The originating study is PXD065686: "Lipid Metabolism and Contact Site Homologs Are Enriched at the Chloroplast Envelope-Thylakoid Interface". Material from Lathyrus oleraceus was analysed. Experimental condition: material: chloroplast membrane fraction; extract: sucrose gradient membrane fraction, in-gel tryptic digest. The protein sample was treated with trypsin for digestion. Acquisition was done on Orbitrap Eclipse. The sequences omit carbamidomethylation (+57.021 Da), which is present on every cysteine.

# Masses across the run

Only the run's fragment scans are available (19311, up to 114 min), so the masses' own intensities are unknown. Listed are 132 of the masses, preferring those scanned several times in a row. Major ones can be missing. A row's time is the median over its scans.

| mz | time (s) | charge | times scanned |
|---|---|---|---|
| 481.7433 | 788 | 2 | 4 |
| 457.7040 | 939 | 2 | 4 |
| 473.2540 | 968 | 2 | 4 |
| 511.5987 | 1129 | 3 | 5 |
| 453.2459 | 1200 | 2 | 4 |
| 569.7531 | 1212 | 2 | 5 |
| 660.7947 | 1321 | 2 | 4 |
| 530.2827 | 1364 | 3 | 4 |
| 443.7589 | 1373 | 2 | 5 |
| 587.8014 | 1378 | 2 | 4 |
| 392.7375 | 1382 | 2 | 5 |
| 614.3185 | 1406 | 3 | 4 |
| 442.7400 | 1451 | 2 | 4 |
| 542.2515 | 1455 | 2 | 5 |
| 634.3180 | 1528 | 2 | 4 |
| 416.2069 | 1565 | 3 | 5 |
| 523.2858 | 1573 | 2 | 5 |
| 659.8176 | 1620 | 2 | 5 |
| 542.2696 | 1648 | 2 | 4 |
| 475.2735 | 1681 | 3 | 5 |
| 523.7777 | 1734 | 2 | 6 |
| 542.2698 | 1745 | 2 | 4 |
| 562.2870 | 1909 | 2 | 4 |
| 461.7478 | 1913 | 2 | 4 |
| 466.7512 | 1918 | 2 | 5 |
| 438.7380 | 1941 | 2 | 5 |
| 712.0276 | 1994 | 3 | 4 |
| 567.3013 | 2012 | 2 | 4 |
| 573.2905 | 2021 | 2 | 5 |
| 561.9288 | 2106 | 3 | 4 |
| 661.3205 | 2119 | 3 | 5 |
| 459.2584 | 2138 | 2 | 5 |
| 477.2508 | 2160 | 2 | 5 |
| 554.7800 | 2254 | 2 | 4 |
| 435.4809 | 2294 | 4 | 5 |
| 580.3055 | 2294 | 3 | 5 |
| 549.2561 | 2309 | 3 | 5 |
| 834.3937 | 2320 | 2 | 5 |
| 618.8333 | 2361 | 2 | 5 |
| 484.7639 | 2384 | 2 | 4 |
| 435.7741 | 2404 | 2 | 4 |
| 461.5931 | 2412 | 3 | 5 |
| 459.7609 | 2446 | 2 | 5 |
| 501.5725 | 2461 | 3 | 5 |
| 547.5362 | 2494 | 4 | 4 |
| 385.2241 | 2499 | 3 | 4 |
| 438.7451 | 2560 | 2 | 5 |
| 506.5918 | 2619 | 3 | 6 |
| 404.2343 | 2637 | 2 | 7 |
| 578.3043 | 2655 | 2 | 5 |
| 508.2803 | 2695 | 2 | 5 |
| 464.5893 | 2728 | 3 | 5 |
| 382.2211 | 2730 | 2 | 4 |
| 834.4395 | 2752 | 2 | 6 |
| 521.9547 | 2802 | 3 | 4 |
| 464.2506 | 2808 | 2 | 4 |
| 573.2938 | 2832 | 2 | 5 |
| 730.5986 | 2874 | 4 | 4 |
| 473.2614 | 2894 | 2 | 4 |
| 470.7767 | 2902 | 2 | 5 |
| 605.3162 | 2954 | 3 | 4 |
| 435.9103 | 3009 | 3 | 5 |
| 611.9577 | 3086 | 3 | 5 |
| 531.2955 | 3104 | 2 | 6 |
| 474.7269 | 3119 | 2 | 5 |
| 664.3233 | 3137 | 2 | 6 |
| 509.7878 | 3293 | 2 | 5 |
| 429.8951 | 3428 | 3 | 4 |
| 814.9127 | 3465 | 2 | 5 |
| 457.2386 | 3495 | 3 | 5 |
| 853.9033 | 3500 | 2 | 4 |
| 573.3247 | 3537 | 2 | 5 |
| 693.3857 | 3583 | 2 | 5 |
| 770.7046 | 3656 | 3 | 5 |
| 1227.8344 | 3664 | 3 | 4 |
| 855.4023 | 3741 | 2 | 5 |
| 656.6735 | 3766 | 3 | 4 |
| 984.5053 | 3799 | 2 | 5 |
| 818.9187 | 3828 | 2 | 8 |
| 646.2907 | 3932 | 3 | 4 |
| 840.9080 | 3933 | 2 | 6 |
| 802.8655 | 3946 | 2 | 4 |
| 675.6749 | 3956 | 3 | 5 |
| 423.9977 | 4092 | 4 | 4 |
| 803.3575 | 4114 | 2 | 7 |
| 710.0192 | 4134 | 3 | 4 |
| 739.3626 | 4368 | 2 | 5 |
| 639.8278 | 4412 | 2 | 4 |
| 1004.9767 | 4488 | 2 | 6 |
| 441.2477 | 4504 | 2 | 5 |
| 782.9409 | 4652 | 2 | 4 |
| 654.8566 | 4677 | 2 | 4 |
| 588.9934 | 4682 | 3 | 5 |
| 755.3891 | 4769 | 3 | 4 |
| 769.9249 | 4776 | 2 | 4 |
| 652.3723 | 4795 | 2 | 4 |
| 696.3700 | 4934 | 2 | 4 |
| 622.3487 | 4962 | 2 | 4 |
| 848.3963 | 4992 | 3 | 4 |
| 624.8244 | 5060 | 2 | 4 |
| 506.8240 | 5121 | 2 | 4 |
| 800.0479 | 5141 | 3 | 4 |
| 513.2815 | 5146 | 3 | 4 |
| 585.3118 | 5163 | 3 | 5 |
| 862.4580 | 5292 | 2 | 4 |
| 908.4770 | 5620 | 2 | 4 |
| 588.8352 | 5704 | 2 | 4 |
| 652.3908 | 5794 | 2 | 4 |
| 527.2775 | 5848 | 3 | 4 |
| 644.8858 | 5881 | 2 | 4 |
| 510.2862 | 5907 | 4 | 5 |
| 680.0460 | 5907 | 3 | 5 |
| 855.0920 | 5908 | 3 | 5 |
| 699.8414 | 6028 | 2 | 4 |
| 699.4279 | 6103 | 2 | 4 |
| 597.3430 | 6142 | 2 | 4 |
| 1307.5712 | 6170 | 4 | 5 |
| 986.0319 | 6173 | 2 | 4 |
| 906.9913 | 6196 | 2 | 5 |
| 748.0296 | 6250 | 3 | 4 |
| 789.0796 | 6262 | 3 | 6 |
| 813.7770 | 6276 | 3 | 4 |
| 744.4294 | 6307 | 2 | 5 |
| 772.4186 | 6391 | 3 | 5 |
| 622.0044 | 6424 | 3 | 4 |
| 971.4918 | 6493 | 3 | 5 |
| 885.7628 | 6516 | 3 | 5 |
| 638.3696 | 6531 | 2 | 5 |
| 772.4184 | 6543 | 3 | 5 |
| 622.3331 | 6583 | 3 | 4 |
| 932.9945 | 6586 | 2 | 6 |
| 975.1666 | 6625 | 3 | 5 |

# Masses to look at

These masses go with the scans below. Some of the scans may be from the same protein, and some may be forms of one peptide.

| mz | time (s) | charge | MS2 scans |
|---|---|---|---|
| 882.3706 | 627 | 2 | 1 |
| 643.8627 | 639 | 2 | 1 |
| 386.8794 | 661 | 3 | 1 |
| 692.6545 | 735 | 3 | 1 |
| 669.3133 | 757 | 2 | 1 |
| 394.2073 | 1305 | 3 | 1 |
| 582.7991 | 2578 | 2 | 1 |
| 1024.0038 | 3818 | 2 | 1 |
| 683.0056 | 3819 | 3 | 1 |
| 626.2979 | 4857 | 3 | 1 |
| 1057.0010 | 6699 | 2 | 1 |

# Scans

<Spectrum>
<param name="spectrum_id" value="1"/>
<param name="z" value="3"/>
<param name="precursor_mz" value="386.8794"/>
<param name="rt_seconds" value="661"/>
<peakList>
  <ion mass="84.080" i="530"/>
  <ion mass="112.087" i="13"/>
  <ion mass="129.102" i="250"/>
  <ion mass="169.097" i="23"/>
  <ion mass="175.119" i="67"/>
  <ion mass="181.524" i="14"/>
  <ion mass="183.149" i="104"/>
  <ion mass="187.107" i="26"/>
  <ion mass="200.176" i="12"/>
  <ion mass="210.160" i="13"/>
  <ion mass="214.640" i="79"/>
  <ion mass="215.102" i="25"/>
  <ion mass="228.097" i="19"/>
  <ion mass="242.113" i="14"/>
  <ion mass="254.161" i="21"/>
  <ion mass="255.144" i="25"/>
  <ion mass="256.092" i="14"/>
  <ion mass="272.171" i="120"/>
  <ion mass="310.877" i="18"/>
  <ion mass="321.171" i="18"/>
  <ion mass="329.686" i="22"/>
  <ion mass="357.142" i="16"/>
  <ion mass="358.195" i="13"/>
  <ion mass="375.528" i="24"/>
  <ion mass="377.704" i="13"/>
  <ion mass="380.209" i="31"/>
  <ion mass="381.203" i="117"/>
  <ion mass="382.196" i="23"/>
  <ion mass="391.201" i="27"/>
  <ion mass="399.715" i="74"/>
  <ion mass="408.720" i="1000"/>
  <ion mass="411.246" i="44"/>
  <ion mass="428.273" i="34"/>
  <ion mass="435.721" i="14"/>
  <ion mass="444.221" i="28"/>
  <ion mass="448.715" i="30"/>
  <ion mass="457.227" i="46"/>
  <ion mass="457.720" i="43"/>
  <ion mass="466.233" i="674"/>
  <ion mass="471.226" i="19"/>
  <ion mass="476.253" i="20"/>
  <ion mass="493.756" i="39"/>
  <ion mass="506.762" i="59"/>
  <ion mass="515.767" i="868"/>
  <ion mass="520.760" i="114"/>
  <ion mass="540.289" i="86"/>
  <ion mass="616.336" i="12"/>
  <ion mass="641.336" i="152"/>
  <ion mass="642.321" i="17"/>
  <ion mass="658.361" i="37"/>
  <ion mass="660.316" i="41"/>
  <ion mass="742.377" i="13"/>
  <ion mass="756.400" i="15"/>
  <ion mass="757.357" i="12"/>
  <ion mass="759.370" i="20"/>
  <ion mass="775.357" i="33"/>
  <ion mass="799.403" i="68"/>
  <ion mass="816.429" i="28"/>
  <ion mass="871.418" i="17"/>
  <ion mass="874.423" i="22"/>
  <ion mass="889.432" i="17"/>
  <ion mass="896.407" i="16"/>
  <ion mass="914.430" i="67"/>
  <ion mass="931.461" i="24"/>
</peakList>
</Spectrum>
Candidate: KVDGTTERPR
Probability: 0.99
Peak assignments:
ion	m/z
y7²⁺	408.720
y9²⁺	515.767
y8²⁺	466.233
immonium K-NH3	84.080
y5-NH3	641.336
y2	272.171
parent-NH3³⁺	381.203
y4-NH3	540.289
y3²⁺	214.640
y7-H2O²⁺	399.715
y7-NH3	799.403
y1	175.119
y8-NH3	914.430
y9-H2O²⁺	506.762
y8-H2O²⁺	457.227
y3-NH3	411.246
y8-NH3²⁺	457.720
y5	658.361
y3	428.273
y6²⁺	380.209
y7	816.429
int VD-CO	187.107
int VD	215.102
y2-NH3	255.144
y8	931.461
y5²⁺	329.686
y2-H2O	254.161
y5-NH3²⁺	321.171
b8-NH3²⁺	435.721
immonium R-NH3	112.087
b2-H2O	210.160
y6-NH3	742.377
a2	200.176

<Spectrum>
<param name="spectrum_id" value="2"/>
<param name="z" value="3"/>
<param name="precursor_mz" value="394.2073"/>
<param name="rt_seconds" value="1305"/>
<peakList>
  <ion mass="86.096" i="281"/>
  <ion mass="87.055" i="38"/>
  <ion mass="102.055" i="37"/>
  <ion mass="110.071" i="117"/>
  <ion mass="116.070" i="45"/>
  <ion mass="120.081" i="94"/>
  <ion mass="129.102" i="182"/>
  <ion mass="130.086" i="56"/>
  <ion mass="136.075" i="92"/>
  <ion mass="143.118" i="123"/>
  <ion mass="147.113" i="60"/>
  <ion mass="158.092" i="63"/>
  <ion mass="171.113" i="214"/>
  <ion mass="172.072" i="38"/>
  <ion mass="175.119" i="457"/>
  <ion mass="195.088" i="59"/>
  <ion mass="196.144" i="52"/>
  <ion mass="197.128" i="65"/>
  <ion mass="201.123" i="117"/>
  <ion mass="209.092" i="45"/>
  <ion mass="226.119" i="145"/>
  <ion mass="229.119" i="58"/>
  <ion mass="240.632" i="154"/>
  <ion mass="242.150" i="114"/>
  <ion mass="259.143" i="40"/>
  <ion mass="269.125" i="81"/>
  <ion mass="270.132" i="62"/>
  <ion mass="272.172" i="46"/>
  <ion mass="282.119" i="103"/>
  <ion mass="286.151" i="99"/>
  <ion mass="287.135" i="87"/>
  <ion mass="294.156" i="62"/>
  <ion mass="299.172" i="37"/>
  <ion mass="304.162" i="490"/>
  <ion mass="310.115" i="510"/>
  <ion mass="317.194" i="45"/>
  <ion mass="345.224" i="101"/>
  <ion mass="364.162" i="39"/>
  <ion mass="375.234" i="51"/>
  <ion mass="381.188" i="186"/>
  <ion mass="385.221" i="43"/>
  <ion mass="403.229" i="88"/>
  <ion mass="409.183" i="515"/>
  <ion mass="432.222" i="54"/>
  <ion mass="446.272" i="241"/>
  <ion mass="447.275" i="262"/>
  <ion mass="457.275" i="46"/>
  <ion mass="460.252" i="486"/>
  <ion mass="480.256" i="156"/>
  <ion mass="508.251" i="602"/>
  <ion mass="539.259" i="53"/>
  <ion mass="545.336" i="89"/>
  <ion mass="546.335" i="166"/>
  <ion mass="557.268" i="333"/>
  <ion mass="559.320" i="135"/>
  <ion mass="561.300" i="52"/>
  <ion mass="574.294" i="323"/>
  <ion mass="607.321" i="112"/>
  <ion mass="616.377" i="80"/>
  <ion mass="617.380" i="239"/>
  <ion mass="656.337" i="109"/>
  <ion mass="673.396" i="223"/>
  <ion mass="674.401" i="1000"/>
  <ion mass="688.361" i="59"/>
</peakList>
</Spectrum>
Candidate: N[Deamidated]GHVVVNGVER
Probability: 0.95
Peak assignments:
ion	m/z
b5	508.251
b4	409.183
b3	310.115
y2	304.162
y4	460.252
y1	175.119
y5-NH3	557.268
y5	574.294
a4	381.188
a5	480.256
int VE-CO	201.123
immonium H	110.071
b6	607.321
y6-NH3	656.337
a3	282.119
y2-H2O	286.151
y3	403.229
y2-NH3	287.135
y1-NH3	158.092
int GHV	294.156
int GH	195.088
int VE	229.119
y3-H2O	385.221
immonium N	87.055
int NG	172.072
immonium E	102.055

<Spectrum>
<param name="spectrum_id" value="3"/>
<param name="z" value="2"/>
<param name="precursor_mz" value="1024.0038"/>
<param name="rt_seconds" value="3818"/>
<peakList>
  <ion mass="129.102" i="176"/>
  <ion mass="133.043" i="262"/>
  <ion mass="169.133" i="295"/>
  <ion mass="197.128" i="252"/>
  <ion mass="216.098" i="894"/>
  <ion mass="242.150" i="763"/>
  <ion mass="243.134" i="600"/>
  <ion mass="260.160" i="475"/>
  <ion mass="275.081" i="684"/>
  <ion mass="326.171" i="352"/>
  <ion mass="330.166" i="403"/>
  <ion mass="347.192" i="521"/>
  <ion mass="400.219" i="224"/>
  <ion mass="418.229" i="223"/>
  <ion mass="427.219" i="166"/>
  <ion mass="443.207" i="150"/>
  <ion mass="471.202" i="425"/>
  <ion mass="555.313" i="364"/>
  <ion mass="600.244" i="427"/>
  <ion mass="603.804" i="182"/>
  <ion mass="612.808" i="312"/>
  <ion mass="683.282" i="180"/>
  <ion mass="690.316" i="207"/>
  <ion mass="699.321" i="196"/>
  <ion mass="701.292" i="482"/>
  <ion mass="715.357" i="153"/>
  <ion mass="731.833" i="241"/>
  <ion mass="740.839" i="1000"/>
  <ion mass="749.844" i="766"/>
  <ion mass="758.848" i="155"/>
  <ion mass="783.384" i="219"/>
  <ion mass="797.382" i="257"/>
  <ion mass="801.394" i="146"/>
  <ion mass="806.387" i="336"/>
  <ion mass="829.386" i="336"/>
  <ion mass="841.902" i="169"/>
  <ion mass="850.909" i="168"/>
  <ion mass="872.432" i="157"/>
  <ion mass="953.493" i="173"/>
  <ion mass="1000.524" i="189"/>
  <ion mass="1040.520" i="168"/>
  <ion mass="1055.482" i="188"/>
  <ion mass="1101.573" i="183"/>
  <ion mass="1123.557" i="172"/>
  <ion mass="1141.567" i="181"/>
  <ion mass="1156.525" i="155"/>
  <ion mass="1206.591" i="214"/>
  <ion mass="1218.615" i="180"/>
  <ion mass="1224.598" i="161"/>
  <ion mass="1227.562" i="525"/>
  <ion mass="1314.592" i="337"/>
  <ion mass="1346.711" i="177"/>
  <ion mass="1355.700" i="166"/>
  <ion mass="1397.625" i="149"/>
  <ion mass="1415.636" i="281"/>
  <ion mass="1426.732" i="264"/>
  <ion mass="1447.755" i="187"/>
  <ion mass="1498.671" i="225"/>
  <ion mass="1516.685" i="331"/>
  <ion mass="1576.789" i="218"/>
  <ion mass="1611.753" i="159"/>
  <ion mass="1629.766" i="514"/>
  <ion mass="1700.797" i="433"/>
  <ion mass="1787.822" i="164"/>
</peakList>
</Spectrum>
Candidate: GGCPVETKPETASTTLASQL
Probability: 0.99
Peak assignments:
ion	m/z
int SQ	216.098
b15-H2O²⁺	749.844
y2-H2O	242.150
b3	275.081
y2-NH3	243.134
b12	1227.562
y3	347.192
b16	1629.766
b7	701.292
y2	260.160
b17	1700.797
b6	600.244
b5	471.202
y3-NH3	330.166
int PVETK	555.313
int PVE	326.171
b13	1314.592
b8	829.386
b16-H2O²⁺	806.387
b15	1516.685
int PV-CO	169.133
b14	1415.636
immonium C(cam)	133.043
int PV	197.128
b15-H2O	1498.671
y4-H2O	400.219
y4	418.229
y15	1576.789
b14-H2O²⁺	699.321
b10	1055.482
y14	1447.755
y12	1218.615
b7-H2O	683.282
y13	1346.711
b17-H2O²⁺	841.902
b17²⁺	850.909
int PVET	427.219
b18	1787.822
b16-H2O	1611.753
b15²⁺	758.848
b11	1156.525
a5	443.207
b14-H2O	1397.625
a8	801.394

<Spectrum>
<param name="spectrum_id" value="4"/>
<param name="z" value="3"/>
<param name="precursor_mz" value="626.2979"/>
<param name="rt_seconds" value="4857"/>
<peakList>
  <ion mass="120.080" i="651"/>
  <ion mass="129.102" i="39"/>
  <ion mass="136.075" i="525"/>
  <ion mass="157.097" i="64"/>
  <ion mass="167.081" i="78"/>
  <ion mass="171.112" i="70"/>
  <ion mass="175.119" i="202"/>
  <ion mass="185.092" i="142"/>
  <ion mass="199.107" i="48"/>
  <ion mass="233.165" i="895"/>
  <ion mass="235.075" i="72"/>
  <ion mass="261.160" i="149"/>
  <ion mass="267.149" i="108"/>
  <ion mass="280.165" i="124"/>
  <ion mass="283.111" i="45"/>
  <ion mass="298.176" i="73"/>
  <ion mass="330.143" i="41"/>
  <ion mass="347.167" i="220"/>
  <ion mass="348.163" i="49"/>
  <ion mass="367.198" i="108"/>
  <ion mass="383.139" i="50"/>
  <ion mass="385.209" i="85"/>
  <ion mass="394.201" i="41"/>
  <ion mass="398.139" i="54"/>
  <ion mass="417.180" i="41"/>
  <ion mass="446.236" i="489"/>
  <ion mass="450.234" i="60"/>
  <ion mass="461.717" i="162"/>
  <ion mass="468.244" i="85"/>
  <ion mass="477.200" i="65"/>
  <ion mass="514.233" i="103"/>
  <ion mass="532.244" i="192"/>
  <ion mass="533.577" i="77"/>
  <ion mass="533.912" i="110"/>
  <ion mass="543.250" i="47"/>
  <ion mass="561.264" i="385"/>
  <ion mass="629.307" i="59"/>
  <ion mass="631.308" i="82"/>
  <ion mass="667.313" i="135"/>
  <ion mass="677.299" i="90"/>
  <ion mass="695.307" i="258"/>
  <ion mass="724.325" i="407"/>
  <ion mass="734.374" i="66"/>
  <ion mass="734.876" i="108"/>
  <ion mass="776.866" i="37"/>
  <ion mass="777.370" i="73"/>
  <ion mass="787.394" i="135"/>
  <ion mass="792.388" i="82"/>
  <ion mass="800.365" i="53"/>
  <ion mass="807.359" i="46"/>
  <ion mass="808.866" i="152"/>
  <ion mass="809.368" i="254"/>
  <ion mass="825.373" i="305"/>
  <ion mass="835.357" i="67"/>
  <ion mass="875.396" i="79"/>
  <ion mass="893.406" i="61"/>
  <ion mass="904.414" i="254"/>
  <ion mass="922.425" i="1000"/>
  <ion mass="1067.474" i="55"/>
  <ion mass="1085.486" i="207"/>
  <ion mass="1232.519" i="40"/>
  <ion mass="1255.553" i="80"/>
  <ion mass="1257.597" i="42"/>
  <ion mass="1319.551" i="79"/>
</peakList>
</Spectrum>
Candidate: FIPSLSM[Oxidation]YPTYDVGDR
Probability: 0.99
Peak assignments:
ion	m/z
y8	922.425
a2	233.165
immonium F	120.080
immonium Y	136.075
y4	446.236
y6	724.325
y5	561.264
y7	825.373
int PSLSM[Oxidation]Y	695.307
y14²⁺ iso1	809.368
y8-H2O	904.414
y3	347.167
y9	1085.486
y1	175.119
int PSLSM[Oxidation]	532.244
y8²⁺	461.717
y14²⁺	808.866
b2	261.160
int PS	185.092
int IPS-H2O	280.165
int PSLS	385.209
b7	792.388
y11-CH4SO	1255.553
y11	1319.551
int PS-H2O	167.081
int IPS	298.176
int SM[Oxidation]	235.075
int PT-CO	171.112
int PTYD	477.200
int VG	157.097
y9-H2O	1067.474
int SM[Oxidation]Y	398.139
int PT	199.107
y9²⁺	543.250
y7-H2O	807.359
y3-NH3	330.143
y10	1232.519
int VG-CO	129.102
y14-CH4SO²⁺	776.866

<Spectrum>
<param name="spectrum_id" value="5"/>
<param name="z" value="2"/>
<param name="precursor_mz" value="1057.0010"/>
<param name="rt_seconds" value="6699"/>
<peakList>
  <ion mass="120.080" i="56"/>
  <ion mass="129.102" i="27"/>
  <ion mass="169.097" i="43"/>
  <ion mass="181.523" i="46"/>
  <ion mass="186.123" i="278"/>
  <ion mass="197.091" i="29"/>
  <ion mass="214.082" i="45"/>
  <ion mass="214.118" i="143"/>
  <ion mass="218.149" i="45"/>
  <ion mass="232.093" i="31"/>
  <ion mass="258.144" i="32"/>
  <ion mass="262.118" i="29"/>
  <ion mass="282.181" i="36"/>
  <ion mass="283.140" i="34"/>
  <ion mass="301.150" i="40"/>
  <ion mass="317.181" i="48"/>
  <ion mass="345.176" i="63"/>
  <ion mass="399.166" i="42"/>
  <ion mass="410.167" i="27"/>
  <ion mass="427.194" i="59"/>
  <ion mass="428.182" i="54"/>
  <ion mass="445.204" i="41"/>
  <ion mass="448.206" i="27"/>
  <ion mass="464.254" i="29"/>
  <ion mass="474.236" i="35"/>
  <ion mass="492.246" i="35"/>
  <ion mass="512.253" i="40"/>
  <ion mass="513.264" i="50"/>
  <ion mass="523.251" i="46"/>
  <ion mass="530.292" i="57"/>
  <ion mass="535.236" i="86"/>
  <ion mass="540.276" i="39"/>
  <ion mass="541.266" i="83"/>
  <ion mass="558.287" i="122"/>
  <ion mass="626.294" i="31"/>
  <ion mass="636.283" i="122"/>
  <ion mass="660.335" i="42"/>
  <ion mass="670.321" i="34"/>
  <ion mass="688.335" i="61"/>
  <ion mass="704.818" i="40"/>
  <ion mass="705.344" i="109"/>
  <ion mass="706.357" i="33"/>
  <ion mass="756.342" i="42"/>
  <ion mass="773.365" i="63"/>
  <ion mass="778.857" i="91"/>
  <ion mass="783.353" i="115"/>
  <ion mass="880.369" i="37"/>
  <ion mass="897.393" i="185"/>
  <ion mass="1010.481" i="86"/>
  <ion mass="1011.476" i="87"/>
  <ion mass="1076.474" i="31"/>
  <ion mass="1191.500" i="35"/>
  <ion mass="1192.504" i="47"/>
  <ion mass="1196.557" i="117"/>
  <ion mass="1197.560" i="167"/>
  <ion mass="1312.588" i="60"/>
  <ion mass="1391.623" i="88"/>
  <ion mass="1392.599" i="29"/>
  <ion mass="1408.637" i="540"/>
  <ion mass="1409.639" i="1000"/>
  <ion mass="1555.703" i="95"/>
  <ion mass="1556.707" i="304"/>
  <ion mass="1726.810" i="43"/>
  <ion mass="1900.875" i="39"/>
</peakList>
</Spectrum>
Candidate: NVSSGLFPDWLNFTSDDAK
Probability: 0.99
Peak assignments:
ion	m/z
y12	1408.637
a2	186.123
y8	897.393
y10 iso1	1197.560
b2	214.118
y6	636.283
b6	558.287
y10	1196.557
y7	783.353
y13	1555.703
y9 iso1	1011.476
y5	535.236
y9	1010.481
b6-NH3	541.266
int PDWLNF	773.365
int SSGL	345.176
b7-NH3	688.335
b5-H2O	427.194
a6	530.292
immonium F	120.080
y2	218.149
int SSG-H2O	214.082
int PDW	399.166
b5	445.204
b3	301.150
y12²⁺	704.818
int PDWL	512.253
b6-H2O	540.276
y8-NH3	880.369
b3-H2O	283.140
int SGL	258.144
int PDWLN	626.294
int SSG	232.093
int NF	262.118
b2-NH3	197.091
y1-H2O	129.102
y4	448.206

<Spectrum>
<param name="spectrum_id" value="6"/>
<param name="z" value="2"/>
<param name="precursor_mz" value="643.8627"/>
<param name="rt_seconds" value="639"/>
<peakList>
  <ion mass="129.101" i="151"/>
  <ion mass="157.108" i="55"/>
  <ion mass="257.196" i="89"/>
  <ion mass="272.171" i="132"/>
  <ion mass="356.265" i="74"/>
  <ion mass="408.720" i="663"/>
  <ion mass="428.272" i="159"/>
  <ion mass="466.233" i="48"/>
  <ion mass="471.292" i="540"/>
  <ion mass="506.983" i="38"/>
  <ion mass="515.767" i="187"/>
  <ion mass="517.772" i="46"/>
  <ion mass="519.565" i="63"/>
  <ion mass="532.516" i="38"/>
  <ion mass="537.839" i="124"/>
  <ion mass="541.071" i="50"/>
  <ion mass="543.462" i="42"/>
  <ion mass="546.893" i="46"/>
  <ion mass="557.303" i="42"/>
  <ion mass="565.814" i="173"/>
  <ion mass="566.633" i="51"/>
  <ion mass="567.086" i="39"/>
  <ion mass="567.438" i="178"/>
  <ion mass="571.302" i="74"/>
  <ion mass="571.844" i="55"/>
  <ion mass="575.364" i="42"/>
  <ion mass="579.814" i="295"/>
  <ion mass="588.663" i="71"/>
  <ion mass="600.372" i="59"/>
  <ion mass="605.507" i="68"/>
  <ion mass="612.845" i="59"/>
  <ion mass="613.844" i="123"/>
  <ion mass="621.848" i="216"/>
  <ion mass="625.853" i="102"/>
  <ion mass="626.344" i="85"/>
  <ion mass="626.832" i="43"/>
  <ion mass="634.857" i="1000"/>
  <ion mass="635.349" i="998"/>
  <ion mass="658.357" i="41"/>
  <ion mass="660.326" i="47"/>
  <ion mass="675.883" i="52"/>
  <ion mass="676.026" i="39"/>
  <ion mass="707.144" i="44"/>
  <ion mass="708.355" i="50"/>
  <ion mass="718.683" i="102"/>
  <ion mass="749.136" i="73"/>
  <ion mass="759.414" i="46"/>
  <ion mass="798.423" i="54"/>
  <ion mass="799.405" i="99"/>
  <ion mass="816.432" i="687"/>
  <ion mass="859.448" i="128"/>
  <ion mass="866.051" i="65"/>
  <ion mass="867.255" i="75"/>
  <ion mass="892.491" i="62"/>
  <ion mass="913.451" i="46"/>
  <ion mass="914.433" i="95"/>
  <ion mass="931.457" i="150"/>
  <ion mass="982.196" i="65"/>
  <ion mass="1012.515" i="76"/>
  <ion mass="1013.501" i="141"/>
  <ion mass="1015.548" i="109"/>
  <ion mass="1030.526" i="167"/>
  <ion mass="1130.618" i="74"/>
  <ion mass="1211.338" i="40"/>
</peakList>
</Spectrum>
Against scan 1, this peptide measures about 128.09 Da heavier. Shared peaks include scan 1's y2, y3, y5, y7, y7²⁺, y8, y8²⁺ and y9²⁺.
Candidate: KKVDGTTERPR
Probability: 0.99
Peak assignments:
ion	m/z
parent-H2O²⁺	634.857
parent-NH3²⁺	635.349
y7	816.432
y7²⁺	408.720
b4	471.292
y10²⁺	579.814
y9²⁺	515.767
y9	1030.526
y3	428.272
y8	931.457
y9-NH3	1013.501
y2	272.171
b8	859.448
b9	1015.548
y7-NH3	799.405
y8-NH3	914.433
b2	257.196
y9-H2O	1012.515
y10-NH3²⁺	571.302
b3	356.265
y1-H2O	157.108
y7-H2O	798.423
y8²⁺	466.233
y6	759.414
y8-H2O	913.451
y5	658.357

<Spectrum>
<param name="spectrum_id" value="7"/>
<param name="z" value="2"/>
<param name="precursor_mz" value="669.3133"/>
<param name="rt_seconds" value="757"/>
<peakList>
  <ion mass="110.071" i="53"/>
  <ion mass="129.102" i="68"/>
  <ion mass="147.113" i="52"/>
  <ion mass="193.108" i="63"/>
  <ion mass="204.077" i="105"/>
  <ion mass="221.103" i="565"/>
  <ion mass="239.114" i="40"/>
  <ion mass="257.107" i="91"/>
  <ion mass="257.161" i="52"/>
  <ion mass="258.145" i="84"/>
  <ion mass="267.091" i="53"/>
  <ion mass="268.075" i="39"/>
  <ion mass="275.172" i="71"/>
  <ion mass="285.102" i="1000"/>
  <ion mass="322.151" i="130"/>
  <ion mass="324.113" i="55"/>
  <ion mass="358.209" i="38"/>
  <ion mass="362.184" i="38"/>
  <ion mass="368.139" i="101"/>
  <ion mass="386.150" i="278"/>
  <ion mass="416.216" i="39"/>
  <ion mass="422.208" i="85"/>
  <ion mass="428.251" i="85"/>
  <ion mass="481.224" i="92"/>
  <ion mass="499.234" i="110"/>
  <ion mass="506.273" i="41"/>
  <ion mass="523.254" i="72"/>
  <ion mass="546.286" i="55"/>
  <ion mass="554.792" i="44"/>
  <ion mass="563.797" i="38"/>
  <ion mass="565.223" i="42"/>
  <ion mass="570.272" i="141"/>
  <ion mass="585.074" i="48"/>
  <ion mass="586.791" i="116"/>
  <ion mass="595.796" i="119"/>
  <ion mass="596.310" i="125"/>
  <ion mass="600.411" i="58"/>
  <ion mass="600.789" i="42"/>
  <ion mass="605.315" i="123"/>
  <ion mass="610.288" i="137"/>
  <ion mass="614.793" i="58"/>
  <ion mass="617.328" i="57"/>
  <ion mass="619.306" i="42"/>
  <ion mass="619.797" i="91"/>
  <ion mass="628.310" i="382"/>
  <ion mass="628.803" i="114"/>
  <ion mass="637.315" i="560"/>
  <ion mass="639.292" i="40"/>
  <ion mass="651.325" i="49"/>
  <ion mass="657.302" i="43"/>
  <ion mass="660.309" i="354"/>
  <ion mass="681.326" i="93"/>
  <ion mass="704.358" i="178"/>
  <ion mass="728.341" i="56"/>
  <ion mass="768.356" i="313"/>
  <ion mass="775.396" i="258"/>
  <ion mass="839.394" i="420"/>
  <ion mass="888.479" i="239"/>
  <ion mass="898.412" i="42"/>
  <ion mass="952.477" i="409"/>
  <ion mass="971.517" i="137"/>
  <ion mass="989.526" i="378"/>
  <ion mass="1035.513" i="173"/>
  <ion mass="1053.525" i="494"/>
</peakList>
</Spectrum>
Candidate: M[Oxidation]HTLASASTM[Oxidation]QK
Probability: 0.99
Peak assignments:
ion	m/z
b2	285.102
b2-CH4SO	221.103
parent-CH4SO²⁺	637.315
y10	1053.525
y8	839.394
y9	952.477
y10-CH4SO	989.526
parent-H2O²⁺	660.309
y7	768.356
b3	386.150
y8-CH4SO	775.396
y9-CH4SO	888.479
y7-CH4SO	704.358
y10-H2O	1035.513
b5	570.272
y5	610.288
b3-CH4SO	322.151
y11²⁺	595.796
y11-H2O²⁺	586.791
b4	499.234
b3-H2O	368.139
y6	681.326
b4-H2O	481.224
a2	257.107
y3	422.208
y2-NH3	258.145
y4	523.254
y2	275.172
y1-H2O	129.102
y6-CH4SO	617.328
b7	728.341
y5-CH4SO	546.286
immonium H	110.071
b2-H2O	267.091
y2-H2O	257.161
y1	147.113
b6	657.302
b9-H2O	898.412
b5-CH4SO	506.273
int HT	239.114
b6-H2O	639.292
y11-CH4SO²⁺	563.797
y3-CH4SO	358.209

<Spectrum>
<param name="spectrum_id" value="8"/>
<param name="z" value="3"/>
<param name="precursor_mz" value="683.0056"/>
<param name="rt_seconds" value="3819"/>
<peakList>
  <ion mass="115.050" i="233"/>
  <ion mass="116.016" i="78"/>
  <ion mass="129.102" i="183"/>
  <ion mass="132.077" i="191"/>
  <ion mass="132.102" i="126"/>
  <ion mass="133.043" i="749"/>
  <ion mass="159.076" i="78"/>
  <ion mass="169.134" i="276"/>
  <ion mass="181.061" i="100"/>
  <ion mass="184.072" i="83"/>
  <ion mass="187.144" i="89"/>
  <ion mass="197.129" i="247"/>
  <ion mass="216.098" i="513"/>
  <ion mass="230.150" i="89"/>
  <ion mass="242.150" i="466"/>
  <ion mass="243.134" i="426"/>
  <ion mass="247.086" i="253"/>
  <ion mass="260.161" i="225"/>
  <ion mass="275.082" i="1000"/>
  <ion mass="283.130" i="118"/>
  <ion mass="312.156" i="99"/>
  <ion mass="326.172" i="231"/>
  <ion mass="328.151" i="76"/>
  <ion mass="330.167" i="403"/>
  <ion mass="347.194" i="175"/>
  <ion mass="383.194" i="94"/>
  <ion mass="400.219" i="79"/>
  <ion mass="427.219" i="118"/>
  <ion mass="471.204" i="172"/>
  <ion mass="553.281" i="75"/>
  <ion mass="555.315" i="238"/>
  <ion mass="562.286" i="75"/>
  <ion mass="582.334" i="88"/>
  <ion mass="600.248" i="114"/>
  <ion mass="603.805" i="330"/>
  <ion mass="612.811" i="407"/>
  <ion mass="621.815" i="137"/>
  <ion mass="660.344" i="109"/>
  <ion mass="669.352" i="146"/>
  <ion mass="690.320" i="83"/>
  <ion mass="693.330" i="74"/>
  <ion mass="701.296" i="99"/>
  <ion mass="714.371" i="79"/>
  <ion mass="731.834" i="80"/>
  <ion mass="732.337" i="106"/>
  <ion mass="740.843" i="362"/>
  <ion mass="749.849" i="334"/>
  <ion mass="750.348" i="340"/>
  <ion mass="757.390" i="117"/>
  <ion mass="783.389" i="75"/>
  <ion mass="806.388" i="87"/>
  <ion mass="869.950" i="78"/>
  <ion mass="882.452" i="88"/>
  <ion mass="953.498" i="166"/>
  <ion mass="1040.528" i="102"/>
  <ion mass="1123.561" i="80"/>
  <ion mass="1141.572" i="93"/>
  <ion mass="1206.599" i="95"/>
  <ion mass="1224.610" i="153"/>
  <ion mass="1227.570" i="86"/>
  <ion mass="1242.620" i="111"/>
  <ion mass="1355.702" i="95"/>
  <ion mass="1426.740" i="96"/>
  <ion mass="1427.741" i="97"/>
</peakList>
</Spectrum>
Same neutral mass as scan 3, at another charge and at about the same time. The peaks in common include that scan's b3, b5, b6, b7, b12, y2 and y3.
Candidate: GGCPVETKPETASTTLASQL
Probability: 0.90
Peak assignments:
ion	m/z
b3	275.082
immonium C(cam)	133.043
y2-H2O	242.150
y2-NH3	243.134
y3-NH3	330.167
b15-H2O²⁺ iso1	750.348
b15-H2O²⁺	749.849
a3	247.086
int PVETK	555.315
b2	115.050
int PVE	326.172
y2	260.161
y3	347.194
b5	471.204
y1	132.102
int PVET	427.219
b6	600.248
b7	701.296
b16-H2O²⁺	806.388
b12	1227.570
y4-H2O	400.219
int PET	328.151

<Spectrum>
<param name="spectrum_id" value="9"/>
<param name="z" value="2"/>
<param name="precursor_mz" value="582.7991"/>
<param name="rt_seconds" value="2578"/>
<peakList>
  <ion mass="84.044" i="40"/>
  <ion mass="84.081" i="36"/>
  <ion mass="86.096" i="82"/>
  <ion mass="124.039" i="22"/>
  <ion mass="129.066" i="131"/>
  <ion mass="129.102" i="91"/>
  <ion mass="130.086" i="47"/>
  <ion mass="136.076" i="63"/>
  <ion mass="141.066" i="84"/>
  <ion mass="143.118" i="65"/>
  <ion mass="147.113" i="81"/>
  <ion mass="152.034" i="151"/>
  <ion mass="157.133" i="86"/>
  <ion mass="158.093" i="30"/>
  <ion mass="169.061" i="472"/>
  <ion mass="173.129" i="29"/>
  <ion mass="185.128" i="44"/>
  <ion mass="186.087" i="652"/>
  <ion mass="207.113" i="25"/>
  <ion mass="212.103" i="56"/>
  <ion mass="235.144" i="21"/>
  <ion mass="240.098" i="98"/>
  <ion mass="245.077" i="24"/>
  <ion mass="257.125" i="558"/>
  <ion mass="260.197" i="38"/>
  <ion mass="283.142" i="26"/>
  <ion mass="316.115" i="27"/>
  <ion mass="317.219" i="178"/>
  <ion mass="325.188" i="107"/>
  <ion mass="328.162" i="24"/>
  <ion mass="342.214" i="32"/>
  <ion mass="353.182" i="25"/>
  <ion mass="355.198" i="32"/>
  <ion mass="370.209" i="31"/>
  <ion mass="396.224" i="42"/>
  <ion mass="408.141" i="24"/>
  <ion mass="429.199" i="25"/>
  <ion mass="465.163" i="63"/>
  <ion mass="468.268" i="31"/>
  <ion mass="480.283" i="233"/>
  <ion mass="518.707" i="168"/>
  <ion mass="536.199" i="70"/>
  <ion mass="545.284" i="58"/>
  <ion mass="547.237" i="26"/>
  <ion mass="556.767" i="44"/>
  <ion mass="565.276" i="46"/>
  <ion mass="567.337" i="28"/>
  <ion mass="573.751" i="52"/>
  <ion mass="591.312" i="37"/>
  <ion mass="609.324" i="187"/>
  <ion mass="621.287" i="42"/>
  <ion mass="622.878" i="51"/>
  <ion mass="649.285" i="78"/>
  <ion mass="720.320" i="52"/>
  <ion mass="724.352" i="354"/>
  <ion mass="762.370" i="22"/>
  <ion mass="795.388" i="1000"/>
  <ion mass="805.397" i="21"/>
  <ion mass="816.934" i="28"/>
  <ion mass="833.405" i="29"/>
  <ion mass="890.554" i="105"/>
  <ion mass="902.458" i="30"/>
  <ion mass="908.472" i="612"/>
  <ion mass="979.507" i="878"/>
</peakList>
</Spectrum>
Candidate: GQALADEYGIK
Probability: 0.99
Peak assignments:
ion	m/z
y7	795.388
y9	979.507
b2	186.087
y8	908.472
b3	257.125
b2-NH3	169.061
y6	724.352
y4	480.283
y5	609.324
y3	317.219
b3-NH3	240.098
y1-H2O	129.102
int AL-CO	157.133
immonium L/I	86.096
y1	147.113
immonium Y	136.076
int DEYG	465.163
y10-H2O²⁺	545.284
y1-NH3	130.086
int AL	185.128
immonium E-H2O	84.044
y2	260.197
y5-H2O	591.312
immonium K-NH3	84.081
a4	342.214
b4	370.209
a2	158.093
int ADE	316.115
int LADE	429.199
b4-NH3	353.182
int DEY	408.141
int DE	245.077

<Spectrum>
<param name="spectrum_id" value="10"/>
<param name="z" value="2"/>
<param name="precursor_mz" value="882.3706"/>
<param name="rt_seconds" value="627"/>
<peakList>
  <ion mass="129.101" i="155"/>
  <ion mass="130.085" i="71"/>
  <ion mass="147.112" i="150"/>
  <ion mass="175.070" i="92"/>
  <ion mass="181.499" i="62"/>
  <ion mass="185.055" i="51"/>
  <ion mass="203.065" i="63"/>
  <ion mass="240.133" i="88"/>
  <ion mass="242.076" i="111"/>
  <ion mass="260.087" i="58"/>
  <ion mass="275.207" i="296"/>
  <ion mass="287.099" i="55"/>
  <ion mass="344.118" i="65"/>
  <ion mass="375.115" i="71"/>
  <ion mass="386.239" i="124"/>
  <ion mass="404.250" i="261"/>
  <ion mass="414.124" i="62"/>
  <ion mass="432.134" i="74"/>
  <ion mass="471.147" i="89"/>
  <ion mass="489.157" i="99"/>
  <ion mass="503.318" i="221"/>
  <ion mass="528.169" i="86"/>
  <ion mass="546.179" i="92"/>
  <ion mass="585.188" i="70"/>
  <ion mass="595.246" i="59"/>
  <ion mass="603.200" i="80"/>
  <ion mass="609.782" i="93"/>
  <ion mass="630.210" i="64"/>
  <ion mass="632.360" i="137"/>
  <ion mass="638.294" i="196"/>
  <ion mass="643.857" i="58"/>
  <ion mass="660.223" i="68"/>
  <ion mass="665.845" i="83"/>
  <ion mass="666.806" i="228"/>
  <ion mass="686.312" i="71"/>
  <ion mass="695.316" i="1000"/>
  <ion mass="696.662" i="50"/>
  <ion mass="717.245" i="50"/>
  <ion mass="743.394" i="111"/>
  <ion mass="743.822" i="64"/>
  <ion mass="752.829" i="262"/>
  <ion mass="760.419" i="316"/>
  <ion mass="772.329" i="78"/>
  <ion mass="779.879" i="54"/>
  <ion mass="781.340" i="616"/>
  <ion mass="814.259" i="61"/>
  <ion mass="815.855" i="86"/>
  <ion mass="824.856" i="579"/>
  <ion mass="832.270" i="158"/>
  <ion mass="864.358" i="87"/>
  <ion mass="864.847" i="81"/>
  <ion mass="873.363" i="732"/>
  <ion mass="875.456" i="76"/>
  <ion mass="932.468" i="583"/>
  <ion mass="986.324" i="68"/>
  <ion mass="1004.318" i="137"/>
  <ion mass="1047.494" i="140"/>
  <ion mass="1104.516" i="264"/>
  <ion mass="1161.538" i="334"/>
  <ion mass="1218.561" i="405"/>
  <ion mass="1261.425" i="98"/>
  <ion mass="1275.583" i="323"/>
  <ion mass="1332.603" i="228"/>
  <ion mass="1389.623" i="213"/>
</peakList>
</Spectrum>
Candidate: DSGDGGGGGGDGDQEVEKK
Probability: 0.99
Peak assignments:
ion	m/z
y15²⁺	695.316
parent-H2O²⁺	873.363
y17²⁺	781.340
y8	932.468
y18²⁺	824.856
y12	1218.561
y11	1161.538
y13	1275.583
y6	760.419
y2	275.207
y10	1104.516
y16²⁺	752.829
y3	404.250
y14²⁺	666.806
y14	1332.603
y4	503.318
y15	1389.623
y13²⁺	638.294
b11	832.270
y1-H2O	129.101
y1	147.112
y9	1047.494
y5	632.360
b13	1004.318
y3-H2O	386.239
y6-NH3	743.394
b3-H2O	242.076
b6	489.157
b15	1261.425
y12²⁺	609.782
b7	546.179
a2	175.070
b6-H2O	471.147
b7-H2O	528.169
y18-H2O²⁺	815.855
b8	603.200
y17-H2O²⁺	772.329
b5	432.134
y1-NH3	130.085
y15-H2O²⁺	686.312
b4	375.115
b8-H2O	585.188
b9	660.223
y16-H2O²⁺	743.822
b2	203.065
b5-H2O	414.124
b11-H2O	814.259
b3	260.087
int GDGG	287.099
b2-H2O	185.055
b10	717.245

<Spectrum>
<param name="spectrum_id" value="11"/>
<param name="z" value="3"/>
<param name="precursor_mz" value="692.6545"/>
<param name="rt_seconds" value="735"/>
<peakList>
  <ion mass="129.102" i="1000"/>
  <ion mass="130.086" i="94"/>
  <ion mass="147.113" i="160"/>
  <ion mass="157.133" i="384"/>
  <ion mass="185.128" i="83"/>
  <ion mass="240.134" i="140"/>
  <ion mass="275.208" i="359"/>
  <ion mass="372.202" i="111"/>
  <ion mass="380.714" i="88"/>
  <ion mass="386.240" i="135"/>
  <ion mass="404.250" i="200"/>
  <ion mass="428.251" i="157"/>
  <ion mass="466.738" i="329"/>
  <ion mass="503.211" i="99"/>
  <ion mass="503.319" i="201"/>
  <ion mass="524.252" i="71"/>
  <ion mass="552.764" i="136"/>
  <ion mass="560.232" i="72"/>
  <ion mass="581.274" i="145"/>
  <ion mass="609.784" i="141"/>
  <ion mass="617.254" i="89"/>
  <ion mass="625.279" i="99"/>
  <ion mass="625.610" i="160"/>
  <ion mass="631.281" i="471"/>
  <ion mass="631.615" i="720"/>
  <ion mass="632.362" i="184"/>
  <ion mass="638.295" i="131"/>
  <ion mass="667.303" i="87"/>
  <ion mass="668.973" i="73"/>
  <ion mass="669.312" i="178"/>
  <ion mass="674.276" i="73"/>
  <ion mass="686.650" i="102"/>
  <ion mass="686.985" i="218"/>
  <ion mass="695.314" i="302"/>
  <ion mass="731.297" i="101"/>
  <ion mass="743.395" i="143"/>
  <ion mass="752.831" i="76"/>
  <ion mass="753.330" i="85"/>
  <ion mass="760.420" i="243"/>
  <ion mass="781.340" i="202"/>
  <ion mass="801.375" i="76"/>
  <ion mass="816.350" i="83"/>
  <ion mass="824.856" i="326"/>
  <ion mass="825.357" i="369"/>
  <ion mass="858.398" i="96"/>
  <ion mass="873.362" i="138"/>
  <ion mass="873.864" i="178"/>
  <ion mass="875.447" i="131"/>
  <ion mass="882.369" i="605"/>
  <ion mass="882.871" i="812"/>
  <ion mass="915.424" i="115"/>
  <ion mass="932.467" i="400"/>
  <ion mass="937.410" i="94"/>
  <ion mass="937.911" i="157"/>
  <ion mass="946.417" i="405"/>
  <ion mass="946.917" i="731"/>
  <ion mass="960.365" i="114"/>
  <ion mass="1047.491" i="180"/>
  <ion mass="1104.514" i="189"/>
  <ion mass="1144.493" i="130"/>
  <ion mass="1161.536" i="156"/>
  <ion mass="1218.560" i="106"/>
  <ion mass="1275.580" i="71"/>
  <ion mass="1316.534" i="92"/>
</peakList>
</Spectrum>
Compared with scan 10, this peptide measures about 312.22 Da heavier. The peaks in common include scan 10's y12, y12²⁺, y13, y13²⁺, y15²⁺, y16²⁺, y17²⁺ and y18²⁺. Shifted by that mass: scan 10's b6 to 801.375 (b9 here), b7 to 858.398 (b10 here), b8 to 915.424 (b11 here), b11 to 1144.493 (b14 here), b13 to 1316.534 (b16 here).
Candidate: ALKDSGDGGGGGGDGDQEVEKK
Probability: 0.99
Peak assignments:
ion	m/z
y1-H2O	129.102
y19²⁺ iso1	882.871
y20²⁺ iso1	946.917
y20³⁺ iso1	631.615
y19²⁺	882.369
y20³⁺	631.281
y20²⁺	946.417
y8	932.467
a2	157.133
y18²⁺ iso1	825.357
y2	275.208
y8²⁺	466.738
y18²⁺	824.856
y15²⁺	695.314
y6	760.420
parent-NH3³⁺	686.985
y17²⁺	781.340
y4	503.319
y3	404.250
y10	1104.514
y5	632.362
y9	1047.491
y19-NH3²⁺	873.864
y1	147.113
y20-NH3²⁺	937.911
b4	428.251
y11	1161.536
y11²⁺	581.274
y6-NH3	743.395
y12²⁺	609.784
y19-H2O²⁺	873.362
y10²⁺	552.764
y3-H2O	386.240
y13²⁺	638.295
y7	875.447
b14	1144.493
b11	915.424
y6-NH3²⁺	372.202
y12	1218.560
parent-H2O³⁺	686.650
b10	858.398
y1-NH3	130.086
y20-H2O²⁺	937.410
b16	1316.534
y6²⁺	380.714
y16²⁺ iso1	753.330
y18-NH3²⁺	816.350
b2	185.128
y16²⁺	752.831
b9	801.375
y21³⁺	668.973
y9²⁺	524.252
y13	1275.580

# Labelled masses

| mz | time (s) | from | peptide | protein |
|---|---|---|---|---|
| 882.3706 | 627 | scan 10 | DSGDGGGGGGDGDQEVEKK | signal peptidase I (A0A9D4ZUE7) |
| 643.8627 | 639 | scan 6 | KKVDGTTERPR | Large ribosomal subunit protein uL18c (A0A9D5BBD9) |
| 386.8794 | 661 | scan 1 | KVDGTTERPR | Large ribosomal subunit protein uL18c (A0A9D5BBD9) |
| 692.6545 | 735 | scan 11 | ALKDSGDGGGGGGDGDQEVEKK | signal peptidase I (A0A9D4ZUE7) |
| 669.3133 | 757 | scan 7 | M[Oxidation]HTLASASTM[Oxidation]QK | Large ribosomal subunit protein uL18c (A0A9D5BBD9) |
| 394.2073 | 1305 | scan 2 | N[Deamidated]GHVVVNGVER | signal peptidase I (A0A9D4ZUE7) |
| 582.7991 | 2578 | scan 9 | GQALADEYGIK | Ras- protein RABE1a (Q41024) |
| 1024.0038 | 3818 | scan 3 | GGCPVETKPETASTTLASQL | signal peptidase I (A0A9D4ZUE7) |
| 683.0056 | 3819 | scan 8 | GGCPVETKPETASTTLASQL | signal peptidase I (A0A9D4ZUE7) |
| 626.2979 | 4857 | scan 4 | FIPSLSM[Oxidation]YPTYDVGDR | signal peptidase I (A0A9D4ZUE7) |
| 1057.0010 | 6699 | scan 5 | NVSSGLFPDWLNFTSDDAK | signal peptidase I (A0A9D4ZUE7) |

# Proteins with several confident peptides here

- Scans 1, 6 and 7: 3 peptides of Large ribosomal subunit protein uL18c (KIW84_010377, A0A9D5BBD9). These scans cover residues 60-70 and 90-101 of its 164 residues.
- Scans 2, 3, 4, 5, 8, 10 and 11: 6 peptides of signal peptidase I (KIW84_070406, A0A9D4ZUE7). These scans cover residues 83-123, 144-159, 213-223 and 291-310 of its 310 residues.